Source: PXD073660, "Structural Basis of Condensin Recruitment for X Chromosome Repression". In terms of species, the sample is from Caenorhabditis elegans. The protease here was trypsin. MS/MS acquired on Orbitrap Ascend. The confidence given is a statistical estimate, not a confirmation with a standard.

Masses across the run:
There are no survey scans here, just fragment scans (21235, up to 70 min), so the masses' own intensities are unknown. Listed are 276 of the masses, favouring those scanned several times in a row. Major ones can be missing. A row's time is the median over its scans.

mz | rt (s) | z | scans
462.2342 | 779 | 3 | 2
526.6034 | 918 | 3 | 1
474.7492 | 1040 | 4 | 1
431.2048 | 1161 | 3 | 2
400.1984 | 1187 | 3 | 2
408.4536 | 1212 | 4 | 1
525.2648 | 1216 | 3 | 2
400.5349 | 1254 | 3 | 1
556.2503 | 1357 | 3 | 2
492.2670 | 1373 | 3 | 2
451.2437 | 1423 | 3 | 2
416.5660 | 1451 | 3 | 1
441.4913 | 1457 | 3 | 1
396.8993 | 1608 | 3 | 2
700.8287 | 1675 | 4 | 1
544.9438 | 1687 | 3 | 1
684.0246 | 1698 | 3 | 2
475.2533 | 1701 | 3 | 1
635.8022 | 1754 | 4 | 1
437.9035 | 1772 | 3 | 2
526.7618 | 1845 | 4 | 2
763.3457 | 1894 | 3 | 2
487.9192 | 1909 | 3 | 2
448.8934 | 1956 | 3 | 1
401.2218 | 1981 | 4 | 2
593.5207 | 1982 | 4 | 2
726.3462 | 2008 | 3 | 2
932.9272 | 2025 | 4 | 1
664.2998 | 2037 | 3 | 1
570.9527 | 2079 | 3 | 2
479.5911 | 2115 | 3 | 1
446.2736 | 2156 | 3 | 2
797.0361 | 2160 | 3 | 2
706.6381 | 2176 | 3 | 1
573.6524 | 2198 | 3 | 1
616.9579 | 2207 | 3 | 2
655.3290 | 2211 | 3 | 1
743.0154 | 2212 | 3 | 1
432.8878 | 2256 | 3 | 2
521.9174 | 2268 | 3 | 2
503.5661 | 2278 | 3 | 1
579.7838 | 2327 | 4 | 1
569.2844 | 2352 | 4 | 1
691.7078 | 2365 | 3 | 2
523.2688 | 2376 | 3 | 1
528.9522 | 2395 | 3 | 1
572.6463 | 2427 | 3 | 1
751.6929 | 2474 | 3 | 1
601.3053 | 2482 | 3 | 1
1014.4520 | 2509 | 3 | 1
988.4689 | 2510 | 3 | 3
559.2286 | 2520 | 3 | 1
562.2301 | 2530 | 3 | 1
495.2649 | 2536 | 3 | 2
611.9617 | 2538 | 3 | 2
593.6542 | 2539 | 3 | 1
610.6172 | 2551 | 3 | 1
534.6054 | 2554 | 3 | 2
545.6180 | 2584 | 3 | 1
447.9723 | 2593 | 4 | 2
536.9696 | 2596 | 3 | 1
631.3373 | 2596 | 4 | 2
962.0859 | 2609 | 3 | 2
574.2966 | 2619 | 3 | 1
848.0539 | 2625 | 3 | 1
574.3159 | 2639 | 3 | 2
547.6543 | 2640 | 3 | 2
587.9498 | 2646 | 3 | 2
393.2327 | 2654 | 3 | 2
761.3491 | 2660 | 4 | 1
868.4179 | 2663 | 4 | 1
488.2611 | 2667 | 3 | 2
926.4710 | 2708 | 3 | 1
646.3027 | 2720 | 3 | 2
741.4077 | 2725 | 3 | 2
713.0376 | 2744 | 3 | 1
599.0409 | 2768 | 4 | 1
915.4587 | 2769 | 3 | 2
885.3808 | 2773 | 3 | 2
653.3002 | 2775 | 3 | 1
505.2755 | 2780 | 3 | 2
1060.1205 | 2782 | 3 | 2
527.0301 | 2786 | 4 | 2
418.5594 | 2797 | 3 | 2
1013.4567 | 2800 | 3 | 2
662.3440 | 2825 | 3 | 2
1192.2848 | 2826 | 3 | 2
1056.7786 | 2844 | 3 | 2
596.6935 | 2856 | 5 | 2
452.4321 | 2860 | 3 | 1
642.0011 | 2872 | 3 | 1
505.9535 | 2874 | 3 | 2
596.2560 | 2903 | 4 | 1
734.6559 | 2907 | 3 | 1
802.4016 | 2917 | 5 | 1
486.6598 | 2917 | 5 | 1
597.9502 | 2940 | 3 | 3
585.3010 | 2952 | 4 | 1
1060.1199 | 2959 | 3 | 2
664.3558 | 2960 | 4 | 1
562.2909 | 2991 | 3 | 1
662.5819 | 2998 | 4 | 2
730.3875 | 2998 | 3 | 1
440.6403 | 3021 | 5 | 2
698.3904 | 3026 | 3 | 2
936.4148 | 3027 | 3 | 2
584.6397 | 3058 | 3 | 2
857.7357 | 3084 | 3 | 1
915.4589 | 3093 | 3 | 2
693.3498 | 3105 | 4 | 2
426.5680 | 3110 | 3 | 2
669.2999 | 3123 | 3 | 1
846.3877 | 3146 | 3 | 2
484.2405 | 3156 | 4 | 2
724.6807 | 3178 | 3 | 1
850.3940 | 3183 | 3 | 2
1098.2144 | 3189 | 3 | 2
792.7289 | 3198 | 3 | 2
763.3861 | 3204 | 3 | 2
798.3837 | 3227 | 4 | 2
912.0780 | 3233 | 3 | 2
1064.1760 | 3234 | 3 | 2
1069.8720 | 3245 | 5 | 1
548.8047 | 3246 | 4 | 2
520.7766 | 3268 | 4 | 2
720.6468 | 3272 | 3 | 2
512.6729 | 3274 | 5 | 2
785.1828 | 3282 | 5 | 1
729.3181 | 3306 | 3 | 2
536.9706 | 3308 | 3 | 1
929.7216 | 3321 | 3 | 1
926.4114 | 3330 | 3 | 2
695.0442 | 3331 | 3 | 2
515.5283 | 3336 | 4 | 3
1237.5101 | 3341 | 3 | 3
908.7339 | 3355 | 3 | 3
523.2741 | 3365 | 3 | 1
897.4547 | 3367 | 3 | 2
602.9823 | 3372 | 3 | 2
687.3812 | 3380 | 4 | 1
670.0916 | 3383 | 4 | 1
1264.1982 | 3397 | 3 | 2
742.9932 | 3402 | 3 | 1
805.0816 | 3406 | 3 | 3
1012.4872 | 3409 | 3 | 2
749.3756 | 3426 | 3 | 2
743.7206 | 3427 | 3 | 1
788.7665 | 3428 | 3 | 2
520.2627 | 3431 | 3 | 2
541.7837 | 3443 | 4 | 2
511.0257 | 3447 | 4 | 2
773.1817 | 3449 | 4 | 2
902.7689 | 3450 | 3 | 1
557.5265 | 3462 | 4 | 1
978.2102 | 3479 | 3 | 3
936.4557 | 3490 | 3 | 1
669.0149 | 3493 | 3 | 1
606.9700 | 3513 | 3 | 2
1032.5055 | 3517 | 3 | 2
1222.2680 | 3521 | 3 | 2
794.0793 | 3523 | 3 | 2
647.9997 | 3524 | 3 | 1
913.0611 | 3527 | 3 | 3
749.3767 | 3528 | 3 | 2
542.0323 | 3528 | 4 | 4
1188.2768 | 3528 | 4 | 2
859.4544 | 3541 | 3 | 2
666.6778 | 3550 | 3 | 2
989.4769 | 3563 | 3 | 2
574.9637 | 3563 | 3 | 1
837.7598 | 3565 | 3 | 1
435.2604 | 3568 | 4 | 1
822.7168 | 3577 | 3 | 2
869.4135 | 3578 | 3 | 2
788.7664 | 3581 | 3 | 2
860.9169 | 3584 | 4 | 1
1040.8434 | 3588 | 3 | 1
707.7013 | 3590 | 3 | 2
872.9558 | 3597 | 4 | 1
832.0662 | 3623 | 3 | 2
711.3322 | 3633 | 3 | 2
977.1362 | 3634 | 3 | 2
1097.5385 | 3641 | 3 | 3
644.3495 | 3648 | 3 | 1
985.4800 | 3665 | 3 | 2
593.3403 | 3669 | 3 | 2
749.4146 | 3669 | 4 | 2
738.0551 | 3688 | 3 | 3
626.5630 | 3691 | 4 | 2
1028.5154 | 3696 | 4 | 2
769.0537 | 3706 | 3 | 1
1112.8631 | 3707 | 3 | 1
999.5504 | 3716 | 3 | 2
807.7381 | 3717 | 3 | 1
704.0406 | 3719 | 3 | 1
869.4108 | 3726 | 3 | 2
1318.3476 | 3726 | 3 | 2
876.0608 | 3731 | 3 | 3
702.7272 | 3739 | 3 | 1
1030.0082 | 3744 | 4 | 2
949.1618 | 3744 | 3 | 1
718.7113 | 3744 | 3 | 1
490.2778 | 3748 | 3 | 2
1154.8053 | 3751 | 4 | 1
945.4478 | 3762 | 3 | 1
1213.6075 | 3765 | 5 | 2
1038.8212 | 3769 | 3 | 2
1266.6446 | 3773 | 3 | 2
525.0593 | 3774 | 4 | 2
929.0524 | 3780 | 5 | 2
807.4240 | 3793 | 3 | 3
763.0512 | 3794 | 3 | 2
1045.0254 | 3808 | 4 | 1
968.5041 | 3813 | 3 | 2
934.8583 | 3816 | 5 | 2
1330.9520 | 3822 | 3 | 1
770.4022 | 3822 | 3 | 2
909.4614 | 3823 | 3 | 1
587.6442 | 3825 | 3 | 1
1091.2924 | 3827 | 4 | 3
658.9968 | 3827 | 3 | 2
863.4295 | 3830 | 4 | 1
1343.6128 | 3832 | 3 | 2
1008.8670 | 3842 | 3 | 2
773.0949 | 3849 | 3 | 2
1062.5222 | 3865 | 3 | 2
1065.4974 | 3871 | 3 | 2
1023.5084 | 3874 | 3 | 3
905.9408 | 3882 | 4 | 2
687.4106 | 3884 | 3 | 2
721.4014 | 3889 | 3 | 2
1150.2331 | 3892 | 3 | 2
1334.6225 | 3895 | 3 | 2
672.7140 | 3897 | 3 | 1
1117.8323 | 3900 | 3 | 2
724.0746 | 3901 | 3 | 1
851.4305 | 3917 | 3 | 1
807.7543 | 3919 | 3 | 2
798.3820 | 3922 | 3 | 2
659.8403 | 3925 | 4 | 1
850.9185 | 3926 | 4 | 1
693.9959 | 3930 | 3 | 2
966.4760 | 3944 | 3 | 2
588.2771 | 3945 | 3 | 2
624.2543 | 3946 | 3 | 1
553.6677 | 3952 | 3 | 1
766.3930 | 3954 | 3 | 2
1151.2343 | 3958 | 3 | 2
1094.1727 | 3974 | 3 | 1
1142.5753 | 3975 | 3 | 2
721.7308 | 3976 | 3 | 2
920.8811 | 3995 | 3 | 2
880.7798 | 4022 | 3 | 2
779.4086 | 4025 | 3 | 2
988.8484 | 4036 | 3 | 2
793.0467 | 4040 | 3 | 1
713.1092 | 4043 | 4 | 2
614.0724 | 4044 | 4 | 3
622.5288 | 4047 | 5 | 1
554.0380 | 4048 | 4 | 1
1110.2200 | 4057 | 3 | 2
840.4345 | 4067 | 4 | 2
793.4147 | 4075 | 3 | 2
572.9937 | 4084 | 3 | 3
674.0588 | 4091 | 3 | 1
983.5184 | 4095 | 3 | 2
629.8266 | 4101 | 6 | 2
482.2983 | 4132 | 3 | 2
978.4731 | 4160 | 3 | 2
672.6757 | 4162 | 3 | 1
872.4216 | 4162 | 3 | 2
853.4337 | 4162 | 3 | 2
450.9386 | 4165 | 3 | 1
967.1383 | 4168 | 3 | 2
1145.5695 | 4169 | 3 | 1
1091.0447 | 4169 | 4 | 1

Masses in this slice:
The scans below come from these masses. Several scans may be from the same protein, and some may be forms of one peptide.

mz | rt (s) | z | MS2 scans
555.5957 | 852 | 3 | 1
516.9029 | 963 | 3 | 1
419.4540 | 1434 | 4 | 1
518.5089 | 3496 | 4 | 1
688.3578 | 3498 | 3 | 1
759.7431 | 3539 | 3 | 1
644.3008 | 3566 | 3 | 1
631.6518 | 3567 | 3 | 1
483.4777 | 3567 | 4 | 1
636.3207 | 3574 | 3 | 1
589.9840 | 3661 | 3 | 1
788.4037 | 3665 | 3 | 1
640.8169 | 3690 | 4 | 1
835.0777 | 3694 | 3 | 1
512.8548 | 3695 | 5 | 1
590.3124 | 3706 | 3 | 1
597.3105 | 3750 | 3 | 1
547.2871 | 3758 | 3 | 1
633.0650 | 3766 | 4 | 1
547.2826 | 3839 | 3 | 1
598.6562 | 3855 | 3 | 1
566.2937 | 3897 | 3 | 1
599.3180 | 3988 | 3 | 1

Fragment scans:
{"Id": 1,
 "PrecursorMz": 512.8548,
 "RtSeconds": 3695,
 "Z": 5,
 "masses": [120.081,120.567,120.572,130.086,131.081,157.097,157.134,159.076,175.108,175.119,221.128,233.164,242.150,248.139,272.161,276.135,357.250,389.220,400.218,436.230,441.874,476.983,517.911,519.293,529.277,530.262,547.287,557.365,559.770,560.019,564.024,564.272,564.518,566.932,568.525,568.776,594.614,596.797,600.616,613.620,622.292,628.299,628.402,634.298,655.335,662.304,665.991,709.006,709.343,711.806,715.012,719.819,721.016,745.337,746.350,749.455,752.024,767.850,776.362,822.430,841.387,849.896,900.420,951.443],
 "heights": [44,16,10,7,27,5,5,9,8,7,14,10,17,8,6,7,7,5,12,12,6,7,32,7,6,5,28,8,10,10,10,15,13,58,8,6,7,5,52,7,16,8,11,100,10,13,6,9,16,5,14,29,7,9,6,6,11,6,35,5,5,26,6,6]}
Fragment matches: 175.119 -> y1 +R, 436.230 -> y3 +FN, 276.135 -> y4^2+ +D, 745.337 -> y6 +GH, 662.304 -> y10^2+, 441.874 -> y10^3+, 719.819 -> y11^2+ +D, 776.362 -> y12^2+ +L, 517.911 -> y12^3+, 849.896 -> y13^2+ +F, 566.932 -> y13^3+, 900.420 -> y14^2+ +T, 600.616 -> y14^3+, 634.298 -> y15^3+ +T, 721.016 -> y17^3+ +FL, 159.076 -> b2 +SA, 272.161 -> b3 +I, 400.218 -> b4 +Q, 547.287 -> b5 +F, 709.006 -> b18^3+, 767.850 -> y12-NH3^2+, 841.387 -> y13-NH3^2+, 529.277 -> b5-H2O, 530.262 -> b5-NH3, 131.081 -> a2, 519.293 -> a5, 242.150 -> internal IQ, 389.220 -> internal IQF, 120.081 -> imm. F, 709.343 -> b18^3+ 13C
Proposed sequence: SAIQFLTTFLDNNRH[+57.0215]GHDFNR (35%) or SAIQFLTTFLDNNRHGH[+57.0215]DFNR (25%) or SAIQFLTTFLDNNRHGHD[+57.0215]FNR (10%)

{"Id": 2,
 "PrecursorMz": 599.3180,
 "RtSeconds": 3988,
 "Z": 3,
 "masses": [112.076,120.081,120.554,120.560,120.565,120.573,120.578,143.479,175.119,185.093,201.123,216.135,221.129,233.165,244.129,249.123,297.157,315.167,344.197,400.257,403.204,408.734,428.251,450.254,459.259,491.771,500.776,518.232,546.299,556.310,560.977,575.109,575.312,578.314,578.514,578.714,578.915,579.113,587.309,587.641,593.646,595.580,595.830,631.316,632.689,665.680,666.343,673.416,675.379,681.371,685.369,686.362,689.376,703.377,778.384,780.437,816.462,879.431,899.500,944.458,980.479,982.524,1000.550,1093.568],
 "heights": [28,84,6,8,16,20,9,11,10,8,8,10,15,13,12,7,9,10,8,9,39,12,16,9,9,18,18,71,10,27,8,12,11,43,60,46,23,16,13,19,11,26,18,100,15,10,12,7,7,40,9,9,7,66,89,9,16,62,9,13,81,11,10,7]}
Fragment matches: 175.119 -> y1 +R, 403.204 -> y3 +NN, 518.232 -> y4 +D, 631.316 -> y5 +L, 778.384 -> y6 +F, 879.431 -> y7 +T, 980.479 -> y8 +T, 1093.568 -> y9 +L, 244.129 -> b2 +KS[+27.9949], 315.167 -> b3 +A, 428.251 -> b4 +I, 556.310 -> b5 +Q, 703.377 -> b6 +F, 816.462 -> b7 +L, 408.734 -> b7^2+, 459.259 -> b8^2+ +T, 297.157 -> b3-H2O, 685.369 -> b6-H2O, 899.500 -> b8-H2O, 450.254 -> b8-H2O^2+, 1000.550 -> b9-H2O, 500.776 -> b9-H2O^2+, 216.135 -> a2, 400.257 -> a4, 675.379 -> a6, 593.646 -> precursor-NH3^3+, 221.129 -> internal TF-CO, 249.123 -> internal TF, 120.081 -> imm. F
Proposed sequence: KS[+27.9949]AIQFLTTFLDNNR (40%) or [+27.9949]-KSAIQFLTTFLDNNR (30%) or K[+27.9949]SAIQFLTTFLDNNR (15%)

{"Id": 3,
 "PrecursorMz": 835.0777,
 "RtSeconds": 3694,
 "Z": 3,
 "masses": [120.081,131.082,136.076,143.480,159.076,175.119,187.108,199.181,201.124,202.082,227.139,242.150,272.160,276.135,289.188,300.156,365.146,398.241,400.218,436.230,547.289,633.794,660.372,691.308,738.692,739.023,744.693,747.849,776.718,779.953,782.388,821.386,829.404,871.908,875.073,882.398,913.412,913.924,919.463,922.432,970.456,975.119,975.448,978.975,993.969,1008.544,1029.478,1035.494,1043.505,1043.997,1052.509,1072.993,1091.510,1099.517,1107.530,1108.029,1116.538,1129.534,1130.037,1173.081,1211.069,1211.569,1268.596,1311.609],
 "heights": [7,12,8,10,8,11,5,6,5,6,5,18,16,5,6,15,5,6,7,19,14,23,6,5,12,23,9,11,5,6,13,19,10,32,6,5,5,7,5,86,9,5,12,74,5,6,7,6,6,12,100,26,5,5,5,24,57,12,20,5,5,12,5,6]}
Fragment matches: 175.119 -> y1 +R, 436.230 -> y3 +FN, 276.135 -> y4^2+ +D, 882.398 -> y7 +HGH, 633.794 -> y10^2+ +NNR, 691.308 -> y11^2+ +D, 747.849 -> y12^2+ +L, 821.386 -> y13^2+ +F, 871.908 -> y14^2+ +T, 922.432 -> y15^2+ +T, 978.975 -> y16^2+ +L, 1052.509 -> y17^2+ +F, 1116.538 -> y18^2+ +Q, 744.693 -> y18^3+, 1173.081 -> y19^2+ +I, 782.388 -> y19^3+, 159.076 -> b2 +SA, 272.160 -> b3 +I, 400.218 -> b4 +Q, 547.289 -> b5 +F, 660.372 -> b6 +L, 1108.029 -> b19^2+, 913.924 -> y15-NH3^2+, 970.456 -> y16-NH3^2+, 1043.505 -> y17-H2O^2+, 1043.997 -> y17-NH3^2+, 1107.530 -> y18-H2O^2+, 1099.517 -> b19-NH3^2+, 131.082 -> a2, 829.404 -> precursor-NH3^3+, 242.150 -> internal IQ, 120.081 -> imm. F
Proposed sequence: SAIQFLTTFLDNNRHGHDFNR (99%)

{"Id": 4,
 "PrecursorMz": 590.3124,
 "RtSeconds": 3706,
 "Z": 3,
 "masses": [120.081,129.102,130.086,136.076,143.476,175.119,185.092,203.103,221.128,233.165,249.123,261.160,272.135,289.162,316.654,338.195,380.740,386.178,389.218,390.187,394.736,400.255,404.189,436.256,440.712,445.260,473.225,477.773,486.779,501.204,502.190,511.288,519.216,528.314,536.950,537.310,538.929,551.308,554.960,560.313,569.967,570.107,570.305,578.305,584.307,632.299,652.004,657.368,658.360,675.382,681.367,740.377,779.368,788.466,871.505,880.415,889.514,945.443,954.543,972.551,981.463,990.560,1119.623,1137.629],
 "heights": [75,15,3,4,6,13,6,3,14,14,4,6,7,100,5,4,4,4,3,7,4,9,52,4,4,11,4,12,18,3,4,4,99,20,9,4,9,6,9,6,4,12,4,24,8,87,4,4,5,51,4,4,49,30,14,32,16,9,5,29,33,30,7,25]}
Fragment matches: 175.119 -> y1 +R, 289.162 -> y2 +N, 404.189 -> y3 +N[+0.9840], 519.216 -> y4 +D, 632.299 -> y5 +L, 316.654 -> y5^2+, 779.368 -> y6 +F, 390.187 -> y6^2+, 880.415 -> y7 +T, 440.712 -> y7^2+, 981.463 -> y8 +T, 400.255 -> b4, 528.314 -> b5 +Q, 675.382 -> b6 +F, 338.195 -> b6^2+, 788.466 -> b7 +L, 394.736 -> b7^2+, 889.514 -> b8 +T, 445.260 -> b8^2+, 990.560 -> b9 +T, 1137.629 -> b10 +F, 272.135 -> y2-NH3, 386.178 -> y3-H2O, 501.204 -> y4-H2O, 502.190 -> y4-NH3, 511.288 -> b5-NH3, 657.368 -> b6-H2O, 658.360 -> b6-NH3, 871.505 -> b8-H2O, 436.256 -> b8-H2O^2+, 972.551 -> b9-H2O, 486.779 -> b9-H2O^2+, 1119.623 -> b10-H2O, 560.313 -> b10-H2O^2+, 584.307 -> precursor-H2O^3+, 185.092 -> internal TT-H2O, 203.103 -> internal TT, 221.128 -> internal TF-CO, 233.165 -> internal FL-CO, 249.123 -> internal TF, 261.160 -> internal FL, 389.218 -> internal IQF, 120.081 -> imm. F
Proposed sequence: KSAIQFLTTFLDN[+0.9840]NR (99%)

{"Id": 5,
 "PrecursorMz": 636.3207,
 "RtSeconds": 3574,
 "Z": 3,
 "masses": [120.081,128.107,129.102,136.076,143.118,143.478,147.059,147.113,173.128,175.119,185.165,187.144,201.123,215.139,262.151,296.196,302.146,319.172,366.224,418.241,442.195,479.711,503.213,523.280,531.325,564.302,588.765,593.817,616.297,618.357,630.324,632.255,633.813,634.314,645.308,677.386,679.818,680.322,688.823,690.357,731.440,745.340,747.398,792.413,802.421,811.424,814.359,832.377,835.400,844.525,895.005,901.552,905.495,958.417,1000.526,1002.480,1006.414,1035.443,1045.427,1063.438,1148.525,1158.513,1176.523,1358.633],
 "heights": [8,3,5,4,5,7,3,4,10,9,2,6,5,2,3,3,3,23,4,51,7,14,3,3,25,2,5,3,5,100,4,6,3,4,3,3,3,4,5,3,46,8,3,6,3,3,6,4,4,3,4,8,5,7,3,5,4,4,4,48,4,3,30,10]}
Fragment matches: 175.119 -> y1 +R, 262.151 -> y2 +S, 319.172 -> y3 +G, 418.241 -> y4 +V, 531.325 -> y5 +I, 618.357 -> y6 +S, 731.440 -> y7 +L, 366.224 -> y7^2+, 844.525 -> y8 +L, 901.552 -> y9 +G, 616.297 -> b5, 745.340 -> b6 +E, 832.377 -> b7 +S, 1006.414 -> b8 +C[+71.0371], 1063.438 -> b9 +G, 1176.523 -> b10 +L, 302.146 -> y3-NH3, 814.359 -> b7-H2O, 1045.427 -> b9-H2O, 1158.513 -> b10-H2O, 1358.633 -> b12-H2O, 1035.443 -> a9, 1148.525 -> a10, 630.324 -> precursor-H2O^3+, 173.128 -> internal LS-CO, 201.123 -> internal LS, 503.213 -> internal PEEF, 632.255 -> internal PEEFE, 120.081 -> imm. F
Proposed sequence: IPEEFESC[+71.0371]GLLSIVGSR (90%)

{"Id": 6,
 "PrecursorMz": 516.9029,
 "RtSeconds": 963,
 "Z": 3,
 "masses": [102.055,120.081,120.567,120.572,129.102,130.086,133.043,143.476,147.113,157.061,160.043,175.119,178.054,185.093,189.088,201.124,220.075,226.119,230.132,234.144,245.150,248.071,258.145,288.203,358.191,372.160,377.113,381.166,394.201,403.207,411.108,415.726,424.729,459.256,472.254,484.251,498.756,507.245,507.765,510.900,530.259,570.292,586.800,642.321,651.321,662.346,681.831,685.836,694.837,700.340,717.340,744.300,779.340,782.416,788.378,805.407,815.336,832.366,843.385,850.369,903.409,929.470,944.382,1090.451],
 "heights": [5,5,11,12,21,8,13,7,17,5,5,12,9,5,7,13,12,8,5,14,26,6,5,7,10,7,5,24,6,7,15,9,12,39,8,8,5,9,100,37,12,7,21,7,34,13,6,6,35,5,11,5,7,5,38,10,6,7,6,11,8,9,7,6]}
Fragment matches: 147.113 -> y1 +K, 234.144 -> y2 +S, 459.256 -> y4 +PQ, 230.132 -> y4^2+, 717.340 -> y6 +EE, 788.378 -> y7 +A, 903.409 -> y8 +N[+0.9840], 530.259 -> y9^2+ +R, 586.800 -> y10^2+ +L, 651.321 -> y11^2+ +E, 694.837 -> y12^2+ +S, 248.071 -> b2 +C[+57.0215]S, 377.113 -> b3 +E, 381.166 -> b6^2+ +LRN[+0.9840], 832.366 -> b7 +A, 1090.451 -> b9 +EE, 129.102 -> y1-H2O, 130.086 -> y1-NH3, 570.292 -> y5-H2O, 642.321 -> y11-H2O^2+, 685.836 -> y12-H2O^2+, 744.300 -> b6-NH3, 372.160 -> b6-H2O^2+, 815.336 -> b7-NH3, 944.382 -> b8-NH3, 133.043 -> a1, 220.075 -> a2, 510.900 -> precursor-H2O^3+, 226.119 -> internal PQ, 102.055 -> imm. E
Proposed sequence: C[+57.0215]SELRN[+0.9840]AEEPQSK (99%)

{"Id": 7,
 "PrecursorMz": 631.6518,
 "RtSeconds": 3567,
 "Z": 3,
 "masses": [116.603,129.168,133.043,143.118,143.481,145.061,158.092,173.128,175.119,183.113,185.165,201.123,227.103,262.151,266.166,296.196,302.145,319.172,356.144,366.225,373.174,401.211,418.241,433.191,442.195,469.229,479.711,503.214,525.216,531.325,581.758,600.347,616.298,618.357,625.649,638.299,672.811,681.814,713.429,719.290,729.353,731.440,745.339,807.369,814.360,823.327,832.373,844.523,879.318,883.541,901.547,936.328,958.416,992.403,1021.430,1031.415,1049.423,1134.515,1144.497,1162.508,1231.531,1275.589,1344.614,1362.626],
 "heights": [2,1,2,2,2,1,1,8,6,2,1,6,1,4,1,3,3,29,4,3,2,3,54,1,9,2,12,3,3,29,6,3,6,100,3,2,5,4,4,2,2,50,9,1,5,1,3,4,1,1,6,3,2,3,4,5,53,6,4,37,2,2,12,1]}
Relative to scan 5, this peptide measures about 14.01 Da lighter. Recurring here: scan 5's y3, y4, y5, y6, y7, y7^2+, y8 and y9. Moved by the same mass: scan 5's b8 to 992.403, b9 to 1049.423, b10 to 1162.508.
Fragment matches: 175.119 -> y1 +R, 262.151 -> y2 +S, 319.172 -> y3 +G, 418.241 -> y4 +V, 531.325 -> y5 +I, 266.166 -> y5^2+, 618.357 -> y6 +S, 731.440 -> y7 +L, 366.225 -> y7^2+, 844.523 -> y8 +L, 901.547 -> y9 +G, 469.229 -> b4, 616.298 -> b5 +F, 745.339 -> b6 +E, 832.373 -> b7 +S, 992.403 -> b8 +C[+57.0215], 1049.423 -> b9 +G, 1162.508 -> b10 +L, 1275.589 -> b11 +L, 1362.626 -> b12 +S, 158.092 -> y1-NH3, 302.145 -> y3-NH3, 401.211 -> y4-NH3, 600.347 -> y6-H2O, 713.429 -> y7-H2O, 883.541 -> y9-H2O, 814.360 -> b7-H2O, 1031.415 -> b9-H2O, 1144.497 -> b10-H2O, 1344.614 -> b12-H2O, 1021.430 -> a9, 1134.515 -> a10, 625.649 -> precursor-H2O^3+, 145.061 -> internal GS, 173.128 -> internal LS-CO, 183.113 -> internal LS-H2O, 201.123 -> internal LS, 227.103 -> internal PE, 356.144 -> internal PEE, 503.214 -> internal PEEF, 719.290 -> internal PEEFES, 133.043 -> imm. C(cam)
Proposed sequence: IPEEFESC[+57.0215]GLLSIVGSR (98%)

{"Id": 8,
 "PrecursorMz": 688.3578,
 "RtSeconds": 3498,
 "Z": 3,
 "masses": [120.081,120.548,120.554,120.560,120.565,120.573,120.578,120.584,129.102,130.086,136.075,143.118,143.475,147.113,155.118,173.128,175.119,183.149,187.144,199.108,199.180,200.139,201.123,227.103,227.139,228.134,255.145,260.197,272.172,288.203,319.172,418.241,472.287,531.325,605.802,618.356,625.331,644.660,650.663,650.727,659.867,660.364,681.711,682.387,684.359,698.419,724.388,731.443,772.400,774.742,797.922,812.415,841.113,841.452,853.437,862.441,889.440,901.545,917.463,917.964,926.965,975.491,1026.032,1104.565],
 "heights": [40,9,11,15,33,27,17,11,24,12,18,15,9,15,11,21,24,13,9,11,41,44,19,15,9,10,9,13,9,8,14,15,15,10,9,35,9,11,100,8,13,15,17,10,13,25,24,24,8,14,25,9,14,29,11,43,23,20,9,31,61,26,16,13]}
Compared with scan 7, this peptide measures about 170.12 Da heavier. Recurring here: that scan's y1, y3, y4, y5, y6, y7 and y9.
Fragment matches: 175.119 -> y1 +R, 319.172 -> y3 +GS, 418.241 -> y4 +V, 531.325 -> y5 +I, 618.356 -> y6 +S, 731.443 -> y7 +L, 901.545 -> y9 +GL, 625.331 -> b5, 772.400 -> b6 +F, 120.081 -> imm. F
Proposed sequence: RIPEEFE[+14.0157]SC[+57.0215]GLLSIVGSR (85%)

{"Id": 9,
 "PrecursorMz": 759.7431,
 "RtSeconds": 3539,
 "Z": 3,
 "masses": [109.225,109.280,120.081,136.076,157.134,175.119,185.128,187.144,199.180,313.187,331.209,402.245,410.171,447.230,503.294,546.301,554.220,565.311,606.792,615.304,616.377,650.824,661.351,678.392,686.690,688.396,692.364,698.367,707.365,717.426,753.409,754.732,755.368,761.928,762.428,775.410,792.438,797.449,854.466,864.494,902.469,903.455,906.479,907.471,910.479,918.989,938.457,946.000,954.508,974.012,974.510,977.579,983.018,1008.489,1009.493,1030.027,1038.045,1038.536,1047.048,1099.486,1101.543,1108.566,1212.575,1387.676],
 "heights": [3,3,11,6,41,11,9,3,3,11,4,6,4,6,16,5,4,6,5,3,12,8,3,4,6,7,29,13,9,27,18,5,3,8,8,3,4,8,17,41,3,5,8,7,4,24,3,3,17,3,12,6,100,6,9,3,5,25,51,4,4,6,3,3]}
Fragment matches: 175.119 -> y1 +R, 331.209 -> y3 +GV, 402.245 -> y4 +A, 503.294 -> y5 +T, 616.377 -> y6 +L, 717.426 -> y7 +T, 864.494 -> y8 +F, 977.579 -> y9 +L, 688.396 -> y12^2+ +RQN, 761.928 -> y13^2+ +F, 797.449 -> y14^2+ +A, 854.466 -> y15^2+ +N, 918.989 -> y16^2+ +E, 954.508 -> y17^2+ +A, 983.018 -> y18^2+ +G, 1047.048 -> y19^2+ +Q, 698.367 -> y19^3+, 185.128 -> b2 +AI, 313.187 -> b3 +Q, 755.368 -> b8, 650.824 -> b12^2+, 707.365 -> b13^2+ +L, 974.012 -> b18^2+, 753.409 -> y13-NH3^2+, 910.479 -> y16-NH3^2+, 946.000 -> y17-NH3^2+, 974.510 -> y18-NH3^2+, 1038.045 -> y19-H2O^2+, 1038.536 -> y19-NH3^2+, 157.134 -> a2, 120.081 -> imm. F, 762.428 -> y13^2+ 13C
Proposed sequence: AIQGAENAFRQNLFTLTAGVR (99%)

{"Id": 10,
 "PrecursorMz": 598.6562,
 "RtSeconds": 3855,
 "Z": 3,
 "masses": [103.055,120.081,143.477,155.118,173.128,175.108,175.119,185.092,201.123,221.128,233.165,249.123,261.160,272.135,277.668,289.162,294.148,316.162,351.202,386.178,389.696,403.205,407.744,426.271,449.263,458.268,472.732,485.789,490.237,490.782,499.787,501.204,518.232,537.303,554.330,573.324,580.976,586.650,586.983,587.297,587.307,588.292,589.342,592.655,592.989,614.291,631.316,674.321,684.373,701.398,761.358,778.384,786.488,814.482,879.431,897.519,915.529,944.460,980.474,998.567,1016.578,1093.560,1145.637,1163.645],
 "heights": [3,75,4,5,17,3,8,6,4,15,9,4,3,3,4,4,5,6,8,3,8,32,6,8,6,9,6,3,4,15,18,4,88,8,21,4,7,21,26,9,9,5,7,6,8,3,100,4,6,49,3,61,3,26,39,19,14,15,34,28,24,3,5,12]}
Fragment matches: 175.119 -> y1 +R, 289.162 -> y2 +N, 403.205 -> y3 +N, 518.232 -> y4 +D, 631.316 -> y5 +L, 316.162 -> y5^2+, 778.384 -> y6 +F, 389.696 -> y6^2+, 879.431 -> y7 +T, 980.474 -> y8 +T, 1093.560 -> y9 +L, 155.118 -> b1 +[+26.0157]-K, 426.271 -> b4 +SAI, 554.330 -> b5 +Q, 277.668 -> b5^2+, 701.398 -> b6 +F, 351.202 -> b6^2+, 814.482 -> b7 +L, 407.744 -> b7^2+, 915.529 -> b8 +T, 458.268 -> b8^2+, 1016.578 -> b9 +T, 1163.645 -> b10 +F, 272.135 -> y2-NH3, 386.178 -> y3-NH3, 501.204 -> y4-NH3, 614.291 -> y5-NH3, 761.358 -> y6-NH3, 537.303 -> b5-NH3, 684.373 -> b6-NH3, 897.519 -> b8-H2O, 449.263 -> b8-H2O^2+, 998.567 -> b9-H2O, 499.787 -> b9-H2O^2+, 1145.637 -> b10-H2O, 573.324 -> b10-H2O^2+, 786.488 -> a7, 592.655 -> precursor-H2O^3+, 221.128 -> internal TF-CO, 233.165 -> internal FL-CO, 249.123 -> internal TF, 261.160 -> internal FL, 120.081 -> imm. F, 592.989 -> precursor-H2O^3+ 13C
Proposed sequence: [+26.0157]-KSAIQFLTTFLDNNR (80%)

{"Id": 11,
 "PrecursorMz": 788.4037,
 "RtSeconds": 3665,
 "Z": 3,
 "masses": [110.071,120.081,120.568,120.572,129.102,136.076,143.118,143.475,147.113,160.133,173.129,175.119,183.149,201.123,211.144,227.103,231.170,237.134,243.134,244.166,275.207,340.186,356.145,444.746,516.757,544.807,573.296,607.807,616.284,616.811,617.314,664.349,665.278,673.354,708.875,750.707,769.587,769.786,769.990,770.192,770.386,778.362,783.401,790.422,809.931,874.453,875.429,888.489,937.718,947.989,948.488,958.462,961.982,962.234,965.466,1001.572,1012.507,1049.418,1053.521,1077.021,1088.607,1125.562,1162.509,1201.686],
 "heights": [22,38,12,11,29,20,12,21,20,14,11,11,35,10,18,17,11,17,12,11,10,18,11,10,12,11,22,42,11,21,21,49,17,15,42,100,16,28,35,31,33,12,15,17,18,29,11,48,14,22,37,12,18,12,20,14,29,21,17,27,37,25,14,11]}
Relative to scan 7, this peptide measures about 470.26 Da heavier. Shared peaks include that scan's b9 and b10. Moved by the same mass: that scan's y4 to 888.489 (y8 here), y5 to 1001.572 (y9 here), y6 to 1088.607 (y10 here), y7 to 1201.686 (y11 here).
Fragment matches: 147.113 -> y1 +K, 888.489 -> y8, 444.746 -> y8^2+, 1001.572 -> y9 +I, 1088.607 -> y10 +S, 544.807 -> y10^2+, 1201.686 -> y11 +L, 809.931 -> y15^2+, 874.453 -> y16^2+ +E, 947.989 -> y17^2+ +F, 1012.507 -> y18^2+ +E, 1077.021 -> y19^2+ +E, 1125.562 -> y20^2+ +P, 750.707 -> y20^3+, 211.144 -> b2 +IP, 340.186 -> b3 +E, 1049.418 -> b9, 1162.509 -> b10 +L, 129.102 -> y1-H2O, 183.149 -> a2, 356.145 -> internal PEE, 120.081 -> imm. F, 948.488 -> y17^2+ 13C
Proposed sequence: IPEEFESC[+57.0215]GLLSIVGSRLNDK (99%)

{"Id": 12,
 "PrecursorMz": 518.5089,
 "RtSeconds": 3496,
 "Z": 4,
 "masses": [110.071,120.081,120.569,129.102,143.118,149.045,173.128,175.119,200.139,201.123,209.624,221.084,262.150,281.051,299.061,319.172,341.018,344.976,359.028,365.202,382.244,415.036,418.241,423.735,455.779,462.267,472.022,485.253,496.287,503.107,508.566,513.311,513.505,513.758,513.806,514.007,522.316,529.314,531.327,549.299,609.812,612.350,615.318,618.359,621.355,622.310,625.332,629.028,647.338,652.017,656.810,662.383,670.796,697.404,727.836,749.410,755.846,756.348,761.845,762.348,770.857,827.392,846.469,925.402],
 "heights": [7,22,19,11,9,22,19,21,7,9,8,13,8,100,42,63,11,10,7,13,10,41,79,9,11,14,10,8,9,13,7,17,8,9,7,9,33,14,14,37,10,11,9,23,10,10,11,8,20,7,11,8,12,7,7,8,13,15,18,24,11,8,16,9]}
Compared with scan 8, the neutral mass is about 7.95 Da heavier. The peaks in common include scan 8's b5, y1, y3, y4, y5 and y6.
Fragment matches: 175.119 -> y1 +R, 262.150 -> y2 +S, 319.172 -> y3 +G, 418.241 -> y4 +V, 209.624 -> y4^2+, 531.327 -> y5 +I, 618.359 -> y6 +S, 496.287 -> b4, 625.332 -> b5 +E, 670.796 -> b11^2+, 770.857 -> b13^2+ +LS, 827.392 -> b14^2+ +I, 513.311 -> y5-H2O, 761.845 -> b13-H2O^2+, 762.348 -> b13-NH3^2+, 514.007 -> precursor-H2O^4+, 120.081 -> imm. F
Proposed sequence: RIPEEFESC[+57.0215]GLLSIVGSR and a sodium ion in place of a proton (+21.982 Da), position not fixed by the fragments (90%)

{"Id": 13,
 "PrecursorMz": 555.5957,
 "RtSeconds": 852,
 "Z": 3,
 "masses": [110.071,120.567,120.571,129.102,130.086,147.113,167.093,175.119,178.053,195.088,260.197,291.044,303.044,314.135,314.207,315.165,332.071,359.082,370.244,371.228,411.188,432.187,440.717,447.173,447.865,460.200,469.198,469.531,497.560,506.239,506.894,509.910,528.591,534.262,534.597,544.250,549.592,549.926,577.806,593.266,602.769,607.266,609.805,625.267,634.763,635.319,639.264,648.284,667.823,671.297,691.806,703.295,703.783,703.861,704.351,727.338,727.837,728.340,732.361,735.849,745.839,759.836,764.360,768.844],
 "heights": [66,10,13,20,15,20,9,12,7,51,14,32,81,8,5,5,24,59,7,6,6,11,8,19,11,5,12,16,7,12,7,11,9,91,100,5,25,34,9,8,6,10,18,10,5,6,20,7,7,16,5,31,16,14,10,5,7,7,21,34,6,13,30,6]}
Fragment matches: 147.113 -> y1 +K, 260.197 -> y2 +L, 609.805 -> y9^2+, 735.849 -> y11^2+ +HD, 764.360 -> y12^2+ +G, 509.910 -> y12^3+, 195.088 -> b2 +HG, 447.173 -> b4 +HD, 639.264 -> b10^2+, 703.295 -> b11^2+ +Q, 759.836 -> b12^2+ +L, 129.102 -> y1-H2O, 130.086 -> y1-NH3, 370.244 -> y3-H2O, 371.228 -> y3-NH3, 577.806 -> y9-CH4SO^2+, 727.338 -> y11-NH3^2+, 732.361 -> y12-CH4SO^2+, 314.135 -> b3-H2O, 167.093 -> a2, 534.262 -> precursor-CH4SO^3+, 549.592 -> precursor-H2O^3+, 110.071 -> imm. H, 534.597 -> precursor-CH4SO^3+ 13C, 549.926 -> precursor-H2O^3+ 13C, 727.837 -> y11-NH3^2+ 13C, 728.340 -> y11-NH3^2+ 13C2
Proposed sequence: HGHDFNREM[+15.9949]HQLK (99%)

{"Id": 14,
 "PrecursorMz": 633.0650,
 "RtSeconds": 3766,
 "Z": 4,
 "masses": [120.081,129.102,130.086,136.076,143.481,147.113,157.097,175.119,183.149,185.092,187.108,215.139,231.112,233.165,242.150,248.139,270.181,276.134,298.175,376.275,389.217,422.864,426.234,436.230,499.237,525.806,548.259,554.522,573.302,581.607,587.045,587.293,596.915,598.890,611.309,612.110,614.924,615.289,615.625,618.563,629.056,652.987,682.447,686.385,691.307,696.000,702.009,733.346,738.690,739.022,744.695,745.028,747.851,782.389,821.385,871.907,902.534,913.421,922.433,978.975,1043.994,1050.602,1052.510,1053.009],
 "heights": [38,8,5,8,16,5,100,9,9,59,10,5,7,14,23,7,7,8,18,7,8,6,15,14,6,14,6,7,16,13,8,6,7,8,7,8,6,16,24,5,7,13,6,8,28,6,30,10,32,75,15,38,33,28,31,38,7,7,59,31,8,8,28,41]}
Against scan 3, the neutral mass is about 26.02 Da heavier. Recurring here: that scan's y12^2+, y13^2+, y14^2+, y15^2+, y16^2+, y17^2+, y18^3+ and y19^3+. Shifted by that mass: scan 3's b2 to 185.092, b3 to 298.175, b4 to 426.234, b5 to 573.302, b6 to 686.385.
Fragment matches: 175.119 -> y1 +R, 436.230 -> y3 +FN, 276.134 -> y4^2+ +D, 422.864 -> y10^3+, 691.307 -> y11^2+ +D, 747.851 -> y12^2+ +L, 821.385 -> y13^2+ +F, 871.907 -> y14^2+ +T, 581.607 -> y14^3+, 922.433 -> y15^2+ +T, 615.289 -> y15^3+, 978.975 -> y16^2+ +L, 652.987 -> y16^3+, 1052.510 -> y17^2+ +F, 702.009 -> y17^3+, 744.695 -> y18^3+ +Q, 782.389 -> y19^3+ +I, 587.045 -> y19^4+, 185.092 -> b2 +[+26.0157]-SA, 298.175 -> b3 +I, 426.234 -> b4 +Q, 573.302 -> b5 +F, 686.385 -> b6 +L, 913.421 -> y15-H2O^2+, 1043.994 -> y17-NH3^2+, 157.097 -> a2, 270.181 -> a3, 215.139 -> internal LT, 242.150 -> internal IQ, 389.217 -> internal IQF, 120.081 -> imm. F, 587.293 -> y19^4+ 13C, 615.625 -> y15^3+ 13C, 745.028 -> y18^3+ 13C, 1053.009 -> y17^2+ 13C
Proposed sequence: [+26.0157]-SAIQFLTTFLDNNRHGHDFNR (70%)

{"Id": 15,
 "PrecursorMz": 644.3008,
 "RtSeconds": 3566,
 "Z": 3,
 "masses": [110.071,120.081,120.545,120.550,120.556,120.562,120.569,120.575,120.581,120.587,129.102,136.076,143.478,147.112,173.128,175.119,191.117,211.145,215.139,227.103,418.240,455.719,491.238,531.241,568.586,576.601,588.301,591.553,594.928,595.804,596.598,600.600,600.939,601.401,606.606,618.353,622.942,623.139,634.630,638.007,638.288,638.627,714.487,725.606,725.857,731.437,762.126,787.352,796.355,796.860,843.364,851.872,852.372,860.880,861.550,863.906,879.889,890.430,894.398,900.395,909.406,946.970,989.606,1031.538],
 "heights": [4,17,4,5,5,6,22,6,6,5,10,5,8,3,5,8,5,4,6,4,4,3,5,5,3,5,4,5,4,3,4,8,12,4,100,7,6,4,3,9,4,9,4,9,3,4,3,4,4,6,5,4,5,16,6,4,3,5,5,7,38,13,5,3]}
Fragment matches: 175.119 -> y1 +R, 418.240 -> y4 +VGS, 618.353 -> y6 +SI, 731.437 -> y7 +L, 796.355 -> y14^2+, 531.241 -> y14^3+, 860.880 -> y15^2+ +E, 909.406 -> y16^2+ +P, 606.606 -> y16^3+, 211.145 -> b2 +IP, 787.352 -> y14-H2O^2+, 851.872 -> y15-H2O^2+, 852.372 -> y15-NH3^2+, 900.395 -> y16-H2O^2+, 638.627 -> precursor-NH3^3+, 120.081 -> imm. F, 796.860 -> y14^2+ 13C
Proposed sequence: IPEEFESC[+57.0215]GLLSIVGSR plus a calcium ion in place of two protons (+37.947 Da), site not determined (40%)

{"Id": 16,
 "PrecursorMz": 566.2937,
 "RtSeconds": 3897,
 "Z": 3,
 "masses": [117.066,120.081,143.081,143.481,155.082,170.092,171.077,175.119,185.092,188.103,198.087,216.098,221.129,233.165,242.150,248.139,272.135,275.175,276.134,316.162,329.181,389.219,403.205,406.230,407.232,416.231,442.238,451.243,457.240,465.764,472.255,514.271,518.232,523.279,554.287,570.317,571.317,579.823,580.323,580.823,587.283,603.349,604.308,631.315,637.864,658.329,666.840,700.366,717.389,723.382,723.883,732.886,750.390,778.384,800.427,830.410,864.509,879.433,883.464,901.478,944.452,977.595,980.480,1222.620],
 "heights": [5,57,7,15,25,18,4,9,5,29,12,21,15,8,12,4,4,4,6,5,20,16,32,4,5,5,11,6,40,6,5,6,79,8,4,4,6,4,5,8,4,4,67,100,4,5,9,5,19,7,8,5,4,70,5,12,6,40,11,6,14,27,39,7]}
Fragment matches: 175.119 -> y1 +R, 403.205 -> y3 +NN, 518.232 -> y4 +D, 631.315 -> y5 +L, 316.162 -> y5^2+, 778.384 -> y6 +F, 879.433 -> y7 +T, 980.480 -> y8 +T, 216.098 -> b2 +[+57.0215]-SA, 329.181 -> b3 +I, 457.240 -> b4 +Q, 604.308 -> b5 +F, 717.389 -> b6 +L, 272.135 -> y2-NH3, 1222.620 -> y10-H2O, 198.087 -> b2-H2O, 587.283 -> b5-NH3, 700.366 -> b6-NH3, 800.427 -> b7-H2O, 901.478 -> b8-H2O, 117.066 -> a1, 188.103 -> a2, 242.150 -> internal IQ, 248.139 -> internal QF-CO, 276.134 -> internal QF, 389.219 -> internal IQF, 120.081 -> imm. F
Proposed sequence: [+57.0215]-SAIQFLTTFLDNNR (70%)

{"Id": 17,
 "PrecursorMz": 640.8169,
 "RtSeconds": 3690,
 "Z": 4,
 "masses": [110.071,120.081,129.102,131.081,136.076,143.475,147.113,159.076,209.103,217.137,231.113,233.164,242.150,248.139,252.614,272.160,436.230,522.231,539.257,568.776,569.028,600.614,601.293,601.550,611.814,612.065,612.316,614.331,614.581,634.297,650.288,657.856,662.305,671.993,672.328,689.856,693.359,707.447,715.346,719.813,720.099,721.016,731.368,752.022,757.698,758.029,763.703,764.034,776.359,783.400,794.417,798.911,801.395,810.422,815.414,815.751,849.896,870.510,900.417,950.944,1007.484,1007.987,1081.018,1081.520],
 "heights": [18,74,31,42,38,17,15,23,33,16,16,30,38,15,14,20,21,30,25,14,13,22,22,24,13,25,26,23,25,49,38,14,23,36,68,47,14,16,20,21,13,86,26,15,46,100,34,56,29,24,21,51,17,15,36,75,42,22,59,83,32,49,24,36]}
Fragment matches: 436.230 -> y3 +FNR, 662.305 -> y10^2+, 719.813 -> y11^2+ +D, 776.359 -> y12^2+ +L, 849.896 -> y13^2+ +F, 900.417 -> y14^2+ +T, 600.614 -> y14^3+, 950.944 -> y15^2+ +T, 634.297 -> y15^3+, 1007.484 -> y16^2+ +L, 671.993 -> y16^3+, 1081.018 -> y17^2+ +F, 721.016 -> y17^3+, 763.703 -> y18^3+ +Q, 801.395 -> y19^3+ +I, 159.076 -> b2 +SA, 272.160 -> b3 +I, 758.029 -> b19^3+, 539.257 -> y8-H2O^2+, 131.081 -> a2, 242.150 -> internal IQ, 110.071 -> imm. H, 120.081 -> imm. F, 672.328 -> y16^3+ 13C, 764.034 -> y18^3+ 13C, 1007.987 -> y16^2+ 13C, 1081.520 -> y17^2+ 13C
Proposed sequence: SAIQFLTTFLDNNRH[+57.0215]GHDFNR (30%) or SAIQFLTTFLDNNRHGH[+57.0215]DFNR (30%) or SAIQFLTTFLDNNRHGHD[+57.0215]FNR (10%)

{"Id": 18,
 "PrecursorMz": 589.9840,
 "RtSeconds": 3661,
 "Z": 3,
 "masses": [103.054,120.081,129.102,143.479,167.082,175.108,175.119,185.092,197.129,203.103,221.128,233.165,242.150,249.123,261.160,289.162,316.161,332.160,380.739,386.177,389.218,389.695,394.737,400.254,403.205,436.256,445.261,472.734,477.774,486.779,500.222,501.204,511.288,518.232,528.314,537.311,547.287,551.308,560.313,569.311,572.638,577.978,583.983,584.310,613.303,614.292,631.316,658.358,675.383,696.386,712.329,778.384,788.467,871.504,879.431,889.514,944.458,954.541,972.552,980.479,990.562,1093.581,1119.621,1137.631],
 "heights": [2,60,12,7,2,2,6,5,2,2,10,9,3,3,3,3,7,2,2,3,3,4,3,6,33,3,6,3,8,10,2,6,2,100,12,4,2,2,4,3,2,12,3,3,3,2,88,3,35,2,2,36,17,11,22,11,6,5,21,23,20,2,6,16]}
Relative to scan 4, the neutral mass is about 0.99 Da lighter. Shared peaks include scan 4's b7, b7^2+, b8, b8^2+, b9, b10, y1 and y2. Moved by the same mass, divided by the ion's charge: scan 4's y3 to 403.205, y4 to 518.232, y5 to 631.316, y5^2+ to 316.161, y6 to 778.384.
Fragment matches: 175.119 -> y1 +R, 289.162 -> y2 +N, 403.205 -> y3 +N, 518.232 -> y4 +D, 631.316 -> y5 +L, 316.161 -> y5^2+, 778.384 -> y6 +F, 389.695 -> y6^2+, 879.431 -> y7 +T, 980.479 -> y8 +T, 547.287 -> y9^2+ +L, 400.254 -> b4, 528.314 -> b5 +Q, 675.383 -> b6 +F, 788.467 -> b7 +L, 394.737 -> b7^2+, 889.514 -> b8 +T, 445.261 -> b8^2+, 990.562 -> b9 +T, 1137.631 -> b10 +F, 386.177 -> y3-NH3, 500.222 -> y4-H2O, 501.204 -> y4-NH3, 613.303 -> y5-H2O, 614.292 -> y5-NH3, 511.288 -> b5-NH3, 658.358 -> b6-NH3, 871.504 -> b8-H2O, 436.256 -> b8-H2O^2+, 972.552 -> b9-H2O, 486.779 -> b9-H2O^2+, 1119.621 -> b10-H2O, 560.313 -> b10-H2O^2+, 583.983 -> precursor-H2O^3+, 584.310 -> precursor-NH3^3+, 175.108 -> internal TT-CO, 185.092 -> internal TT-H2O, 203.103 -> internal TT, 221.128 -> internal TF-CO, 233.165 -> internal FL-CO, 242.150 -> internal IQ, 249.123 -> internal TF, 261.160 -> internal FL, 389.218 -> internal IQF, 120.081 -> imm. F
Proposed sequence: KSAIQFLTTFLDNNR (99%)

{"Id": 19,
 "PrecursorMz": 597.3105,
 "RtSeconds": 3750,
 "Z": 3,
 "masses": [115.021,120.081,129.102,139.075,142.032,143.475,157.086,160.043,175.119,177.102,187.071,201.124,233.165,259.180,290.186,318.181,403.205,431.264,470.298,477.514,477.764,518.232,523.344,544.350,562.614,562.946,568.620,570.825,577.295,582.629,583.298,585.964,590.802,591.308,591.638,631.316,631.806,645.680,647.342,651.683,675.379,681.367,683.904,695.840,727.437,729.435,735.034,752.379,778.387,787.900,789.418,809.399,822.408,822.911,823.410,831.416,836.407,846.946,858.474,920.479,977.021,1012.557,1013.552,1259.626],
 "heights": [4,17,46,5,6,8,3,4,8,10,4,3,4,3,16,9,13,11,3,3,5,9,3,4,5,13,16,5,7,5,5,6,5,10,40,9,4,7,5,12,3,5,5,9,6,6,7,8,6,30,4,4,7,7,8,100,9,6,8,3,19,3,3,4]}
Fragment matches: no assignments
Proposed sequence: unknown

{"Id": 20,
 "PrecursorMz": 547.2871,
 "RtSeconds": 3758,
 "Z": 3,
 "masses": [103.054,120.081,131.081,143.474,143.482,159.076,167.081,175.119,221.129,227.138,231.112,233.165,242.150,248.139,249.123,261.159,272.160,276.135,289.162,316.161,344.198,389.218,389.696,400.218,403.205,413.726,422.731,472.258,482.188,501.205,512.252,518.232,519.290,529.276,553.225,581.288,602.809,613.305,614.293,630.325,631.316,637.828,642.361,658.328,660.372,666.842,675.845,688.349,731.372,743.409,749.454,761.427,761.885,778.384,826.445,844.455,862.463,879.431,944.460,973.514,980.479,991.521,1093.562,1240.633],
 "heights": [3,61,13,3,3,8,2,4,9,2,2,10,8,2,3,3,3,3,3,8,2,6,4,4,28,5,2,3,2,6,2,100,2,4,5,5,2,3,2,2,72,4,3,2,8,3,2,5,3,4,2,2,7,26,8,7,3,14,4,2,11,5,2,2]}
Against scan 18, the neutral mass is about 128.09 Da lighter. Recurring here: scan 18's y3, y4, y5, y5^2+, y6, y6^2+, y7 and y8. Moved by the same mass: that scan's b4 to 272.160 (b3 here), b5 to 400.218 (b4 here), b7 to 660.372 (b6 here), b9 to 862.463 (b8 here).
Fragment matches: 175.119 -> y1 +R, 289.162 -> y2 +N, 403.205 -> y3 +N, 518.232 -> y4 +D, 631.316 -> y5 +L, 316.161 -> y5^2+, 778.384 -> y6 +F, 389.696 -> y6^2+, 879.431 -> y7 +T, 980.479 -> y8 +T, 1093.562 -> y9 +L, 1240.633 -> y10 +F, 159.076 -> b2 +SA, 272.160 -> b3 +I, 400.218 -> b4 +Q, 660.372 -> b6 +FL, 862.463 -> b8 +TT, 501.205 -> y4-NH3, 613.305 -> y5-H2O, 614.293 -> y5-NH3, 675.845 -> y11-H2O^2+, 529.276 -> b5-H2O, 642.361 -> b6-H2O, 743.409 -> b7-H2O, 844.455 -> b8-H2O, 991.521 -> b9-H2O, 131.081 -> a2, 221.129 -> internal TF-CO, 231.112 -> internal TF-H2O, 233.165 -> internal FL-CO, 242.150 -> internal IQ, 248.139 -> internal QF-CO, 249.123 -> internal TF, 261.159 -> internal FL, 276.135 -> internal QF, 389.218 -> internal IQF, 120.081 -> imm. F
Proposed sequence: SAIQFLTTFLDNNR (99%)

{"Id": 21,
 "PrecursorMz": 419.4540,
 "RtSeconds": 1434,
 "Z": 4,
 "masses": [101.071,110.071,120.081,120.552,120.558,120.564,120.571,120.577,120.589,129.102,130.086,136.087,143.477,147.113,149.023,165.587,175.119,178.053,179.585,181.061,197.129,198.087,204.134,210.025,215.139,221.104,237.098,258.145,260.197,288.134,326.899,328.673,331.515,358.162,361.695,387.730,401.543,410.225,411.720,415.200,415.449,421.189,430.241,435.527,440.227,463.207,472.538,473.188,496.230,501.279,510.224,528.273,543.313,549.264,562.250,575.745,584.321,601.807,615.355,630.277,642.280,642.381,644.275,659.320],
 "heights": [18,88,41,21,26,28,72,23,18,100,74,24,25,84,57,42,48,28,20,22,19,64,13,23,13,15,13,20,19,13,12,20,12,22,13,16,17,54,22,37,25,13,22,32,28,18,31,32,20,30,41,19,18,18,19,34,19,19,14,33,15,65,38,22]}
Relative to scan 13, this peptide measures about 10.02 Da heavier. Recurring here: that scan's y1 and y2. Shifted by that mass, divided by the ion's charge: that scan's b10^2+ to 644.275.
Fragment matches: 147.113 -> y1 +K, 260.197 -> y2 +L, 528.273 -> y8^2+, 601.807 -> y9^2+ +F, 401.543 -> y9^3+, 659.320 -> y10^2+ +D, 221.104 -> b2 +[+26.0157]-HG, 358.162 -> b3 +H, 179.585 -> b3^2+, 473.188 -> b4 +D, 237.098 -> b4^2+, 510.224 -> b8^2+, 575.745 -> b9^2+ +M, 644.275 -> b10^2+ +H, 472.538 -> b11^3+ +Q, 129.102 -> y1-H2O, 130.086 -> y1-NH3, 136.087 -> a1, 415.200 -> precursor-NH3^4+, 101.071 -> imm. Q, 110.071 -> imm. H, 120.081 -> imm. F, 415.449 -> precursor-NH3^4+ 13C
Proposed sequence: [+26.0157]-HGHDFNREMHQLK (85%)

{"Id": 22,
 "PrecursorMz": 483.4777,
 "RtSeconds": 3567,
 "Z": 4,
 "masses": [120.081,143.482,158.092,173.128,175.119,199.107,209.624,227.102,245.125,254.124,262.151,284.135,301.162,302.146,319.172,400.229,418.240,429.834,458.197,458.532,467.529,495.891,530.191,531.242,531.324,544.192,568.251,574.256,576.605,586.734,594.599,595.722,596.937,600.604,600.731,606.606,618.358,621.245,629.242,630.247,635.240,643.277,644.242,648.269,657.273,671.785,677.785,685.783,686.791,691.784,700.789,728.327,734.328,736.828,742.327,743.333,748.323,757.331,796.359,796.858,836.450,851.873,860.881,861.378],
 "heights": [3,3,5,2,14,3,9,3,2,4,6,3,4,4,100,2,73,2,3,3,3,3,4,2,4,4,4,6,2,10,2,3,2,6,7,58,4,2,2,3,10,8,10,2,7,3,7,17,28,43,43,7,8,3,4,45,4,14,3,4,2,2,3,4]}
Compared with scan 7, this peptide measures about 37.95 Da heavier. The peaks in common include that scan's y1, y2, y3, y4, y5 and y6.
Fragment matches: 175.119 -> y1 +R, 262.151 -> y2 +S, 319.172 -> y3 +G, 418.240 -> y4 +V, 209.624 -> y4^2+, 531.324 -> y5 +I, 618.358 -> y6 +S, 796.359 -> y14^2+, 860.881 -> y15^2+ +E, 158.092 -> y1-NH3, 245.125 -> y2-NH3, 301.162 -> y3-H2O, 302.146 -> y3-NH3, 400.229 -> y4-H2O, 851.873 -> y15-H2O^2+, 120.081 -> imm. F, 796.858 -> y14^2+ 13C, 861.378 -> y15^2+ 13C
Proposed sequence: IPEEFESC[+57.0215]GLLSIVGSR with a calcium ion in place of two protons (+37.947 Da); the site is not settled (90%)

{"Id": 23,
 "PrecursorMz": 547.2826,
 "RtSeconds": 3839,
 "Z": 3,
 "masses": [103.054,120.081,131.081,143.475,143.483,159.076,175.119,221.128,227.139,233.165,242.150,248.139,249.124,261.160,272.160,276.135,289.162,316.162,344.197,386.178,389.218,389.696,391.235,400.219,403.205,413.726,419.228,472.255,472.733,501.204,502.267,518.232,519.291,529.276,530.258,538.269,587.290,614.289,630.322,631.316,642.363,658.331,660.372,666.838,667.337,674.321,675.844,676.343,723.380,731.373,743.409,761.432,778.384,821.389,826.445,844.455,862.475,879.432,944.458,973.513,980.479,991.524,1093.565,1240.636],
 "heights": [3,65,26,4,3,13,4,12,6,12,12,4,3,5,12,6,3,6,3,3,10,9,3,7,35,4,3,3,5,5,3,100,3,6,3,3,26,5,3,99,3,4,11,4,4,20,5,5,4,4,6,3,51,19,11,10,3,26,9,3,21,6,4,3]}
The same precursor as scan 20. Shared peaks include scan 20's y5, y5^2+, y6, y6^2+, y7, y8, y9 and y10.
Fragment matches: 175.119 -> y1 +R, 289.162 -> y2 +N, 403.205 -> y3 +N, 518.232 -> y4 +D, 631.316 -> y5 +L, 316.162 -> y5^2+, 778.384 -> y6 +F, 389.696 -> y6^2+, 879.432 -> y7 +T, 980.479 -> y8 +T, 1093.565 -> y9 +L, 1240.636 -> y10 +F, 159.076 -> b2 +SA, 272.160 -> b3 +I, 400.219 -> b4 +Q, 660.372 -> b6 +FL, 862.475 -> b8 +TT, 386.178 -> y3-NH3, 501.204 -> y4-NH3, 614.289 -> y5-NH3, 675.844 -> y11-H2O^2+, 529.276 -> b5-H2O, 530.258 -> b5-NH3, 642.363 -> b6-H2O, 743.409 -> b7-H2O, 844.455 -> b8-H2O, 991.524 -> b9-H2O, 131.081 -> a2, 221.128 -> internal TF-CO, 233.165 -> internal FL-CO, 242.150 -> internal IQ, 248.139 -> internal QF-CO, 249.124 -> internal TF, 261.160 -> internal FL, 276.135 -> internal QF, 389.218 -> internal IQF, 120.081 -> imm. F, 676.343 -> y11-H2O^2+ 13C
Proposed sequence: SAIQFLTTFLDNNR (90%)

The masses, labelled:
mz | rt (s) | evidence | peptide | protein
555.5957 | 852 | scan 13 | HGHDFNREM[+15.9949]HQLK | dpy-28
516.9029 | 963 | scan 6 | C[+57.0215]SELRN[+0.9840]AEEPQSK | dpy-28
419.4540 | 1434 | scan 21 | [+26.0157]-HGHDFNREMHQLK | dpy-28
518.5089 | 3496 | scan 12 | RIPEEFESC[+57.0215]GLLSIVGSR with a sodium ion in place of a proton (+21.982 Da) (unlocalised) | dpy-28
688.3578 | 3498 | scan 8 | RIPEEFE[+14.0157]SC[+57.0215]GLLSIVGSR | dpy-28
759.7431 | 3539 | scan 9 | AIQGAENAFRQNLFTLTAGVR | dpy-28
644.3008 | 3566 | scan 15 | IPEEFESC[+57.0215]GLLSIVGSR + a calcium ion in place of two protons (+37.947 Da) (site open) (only a guess) | dpy-28, if the peptide is right
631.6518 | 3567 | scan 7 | IPEEFESC[+57.0215]GLLSIVGSR | dpy-28
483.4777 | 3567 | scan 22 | IPEEFESC[+57.0215]GLLSIVGSR plus a calcium ion in place of two protons (+37.947 Da), site not determined | dpy-28
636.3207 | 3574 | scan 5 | IPEEFESC[+71.0371]GLLSIVGSR | dpy-28
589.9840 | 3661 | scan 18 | KSAIQFLTTFLDNNR | dpy-28
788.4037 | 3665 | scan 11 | IPEEFESC[+57.0215]GLLSIVGSRLNDK | dpy-28
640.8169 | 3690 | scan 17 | SAIQFLTTFLDNNRH[+57.0215]GHDFNR (only a guess) | dpy-28, if the peptide is right
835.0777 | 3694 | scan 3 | SAIQFLTTFLDNNRHGHDFNR | dpy-28
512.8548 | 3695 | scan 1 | SAIQFLTTFLDNNRH[+57.0215]GHDFNR (only a guess) | dpy-28, if the peptide is right
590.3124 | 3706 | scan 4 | KSAIQFLTTFLDN[+0.9840]NR | dpy-28
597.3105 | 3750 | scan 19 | unlabelled | -
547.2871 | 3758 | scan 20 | SAIQFLTTFLDNNR | dpy-28
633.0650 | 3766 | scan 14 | [+26.0157]-SAIQFLTTFLDNNRHGHDFNR (uncertain) | dpy-28, if the peptide is right
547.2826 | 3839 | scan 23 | SAIQFLTTFLDNNR | dpy-28
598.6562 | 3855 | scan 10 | [+26.0157]-KSAIQFLTTFLDNNR (uncertain) | dpy-28, if the peptide is right
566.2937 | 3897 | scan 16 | [+57.0215]-SAIQFLTTFLDNNR (uncertain) | dpy-28, if the peptide is right
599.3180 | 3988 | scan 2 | KS[+27.9949]AIQFLTTFLDNNR (site uncertain) | dpy-28

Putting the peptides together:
- Scans 2, 3, 4, 5, 6, 7, 8, 9, 11, 12, 13, 18, 20, 21, 22 and 23: 9 peptides of Condensin complex subunit 1 (dpy-28, Q9U2M1). These scans cover residues 460-481, 487-514 and 519-552 of its 1499 residues. Scans 1, 10, 14, 15, 16 and 17 may belong here too.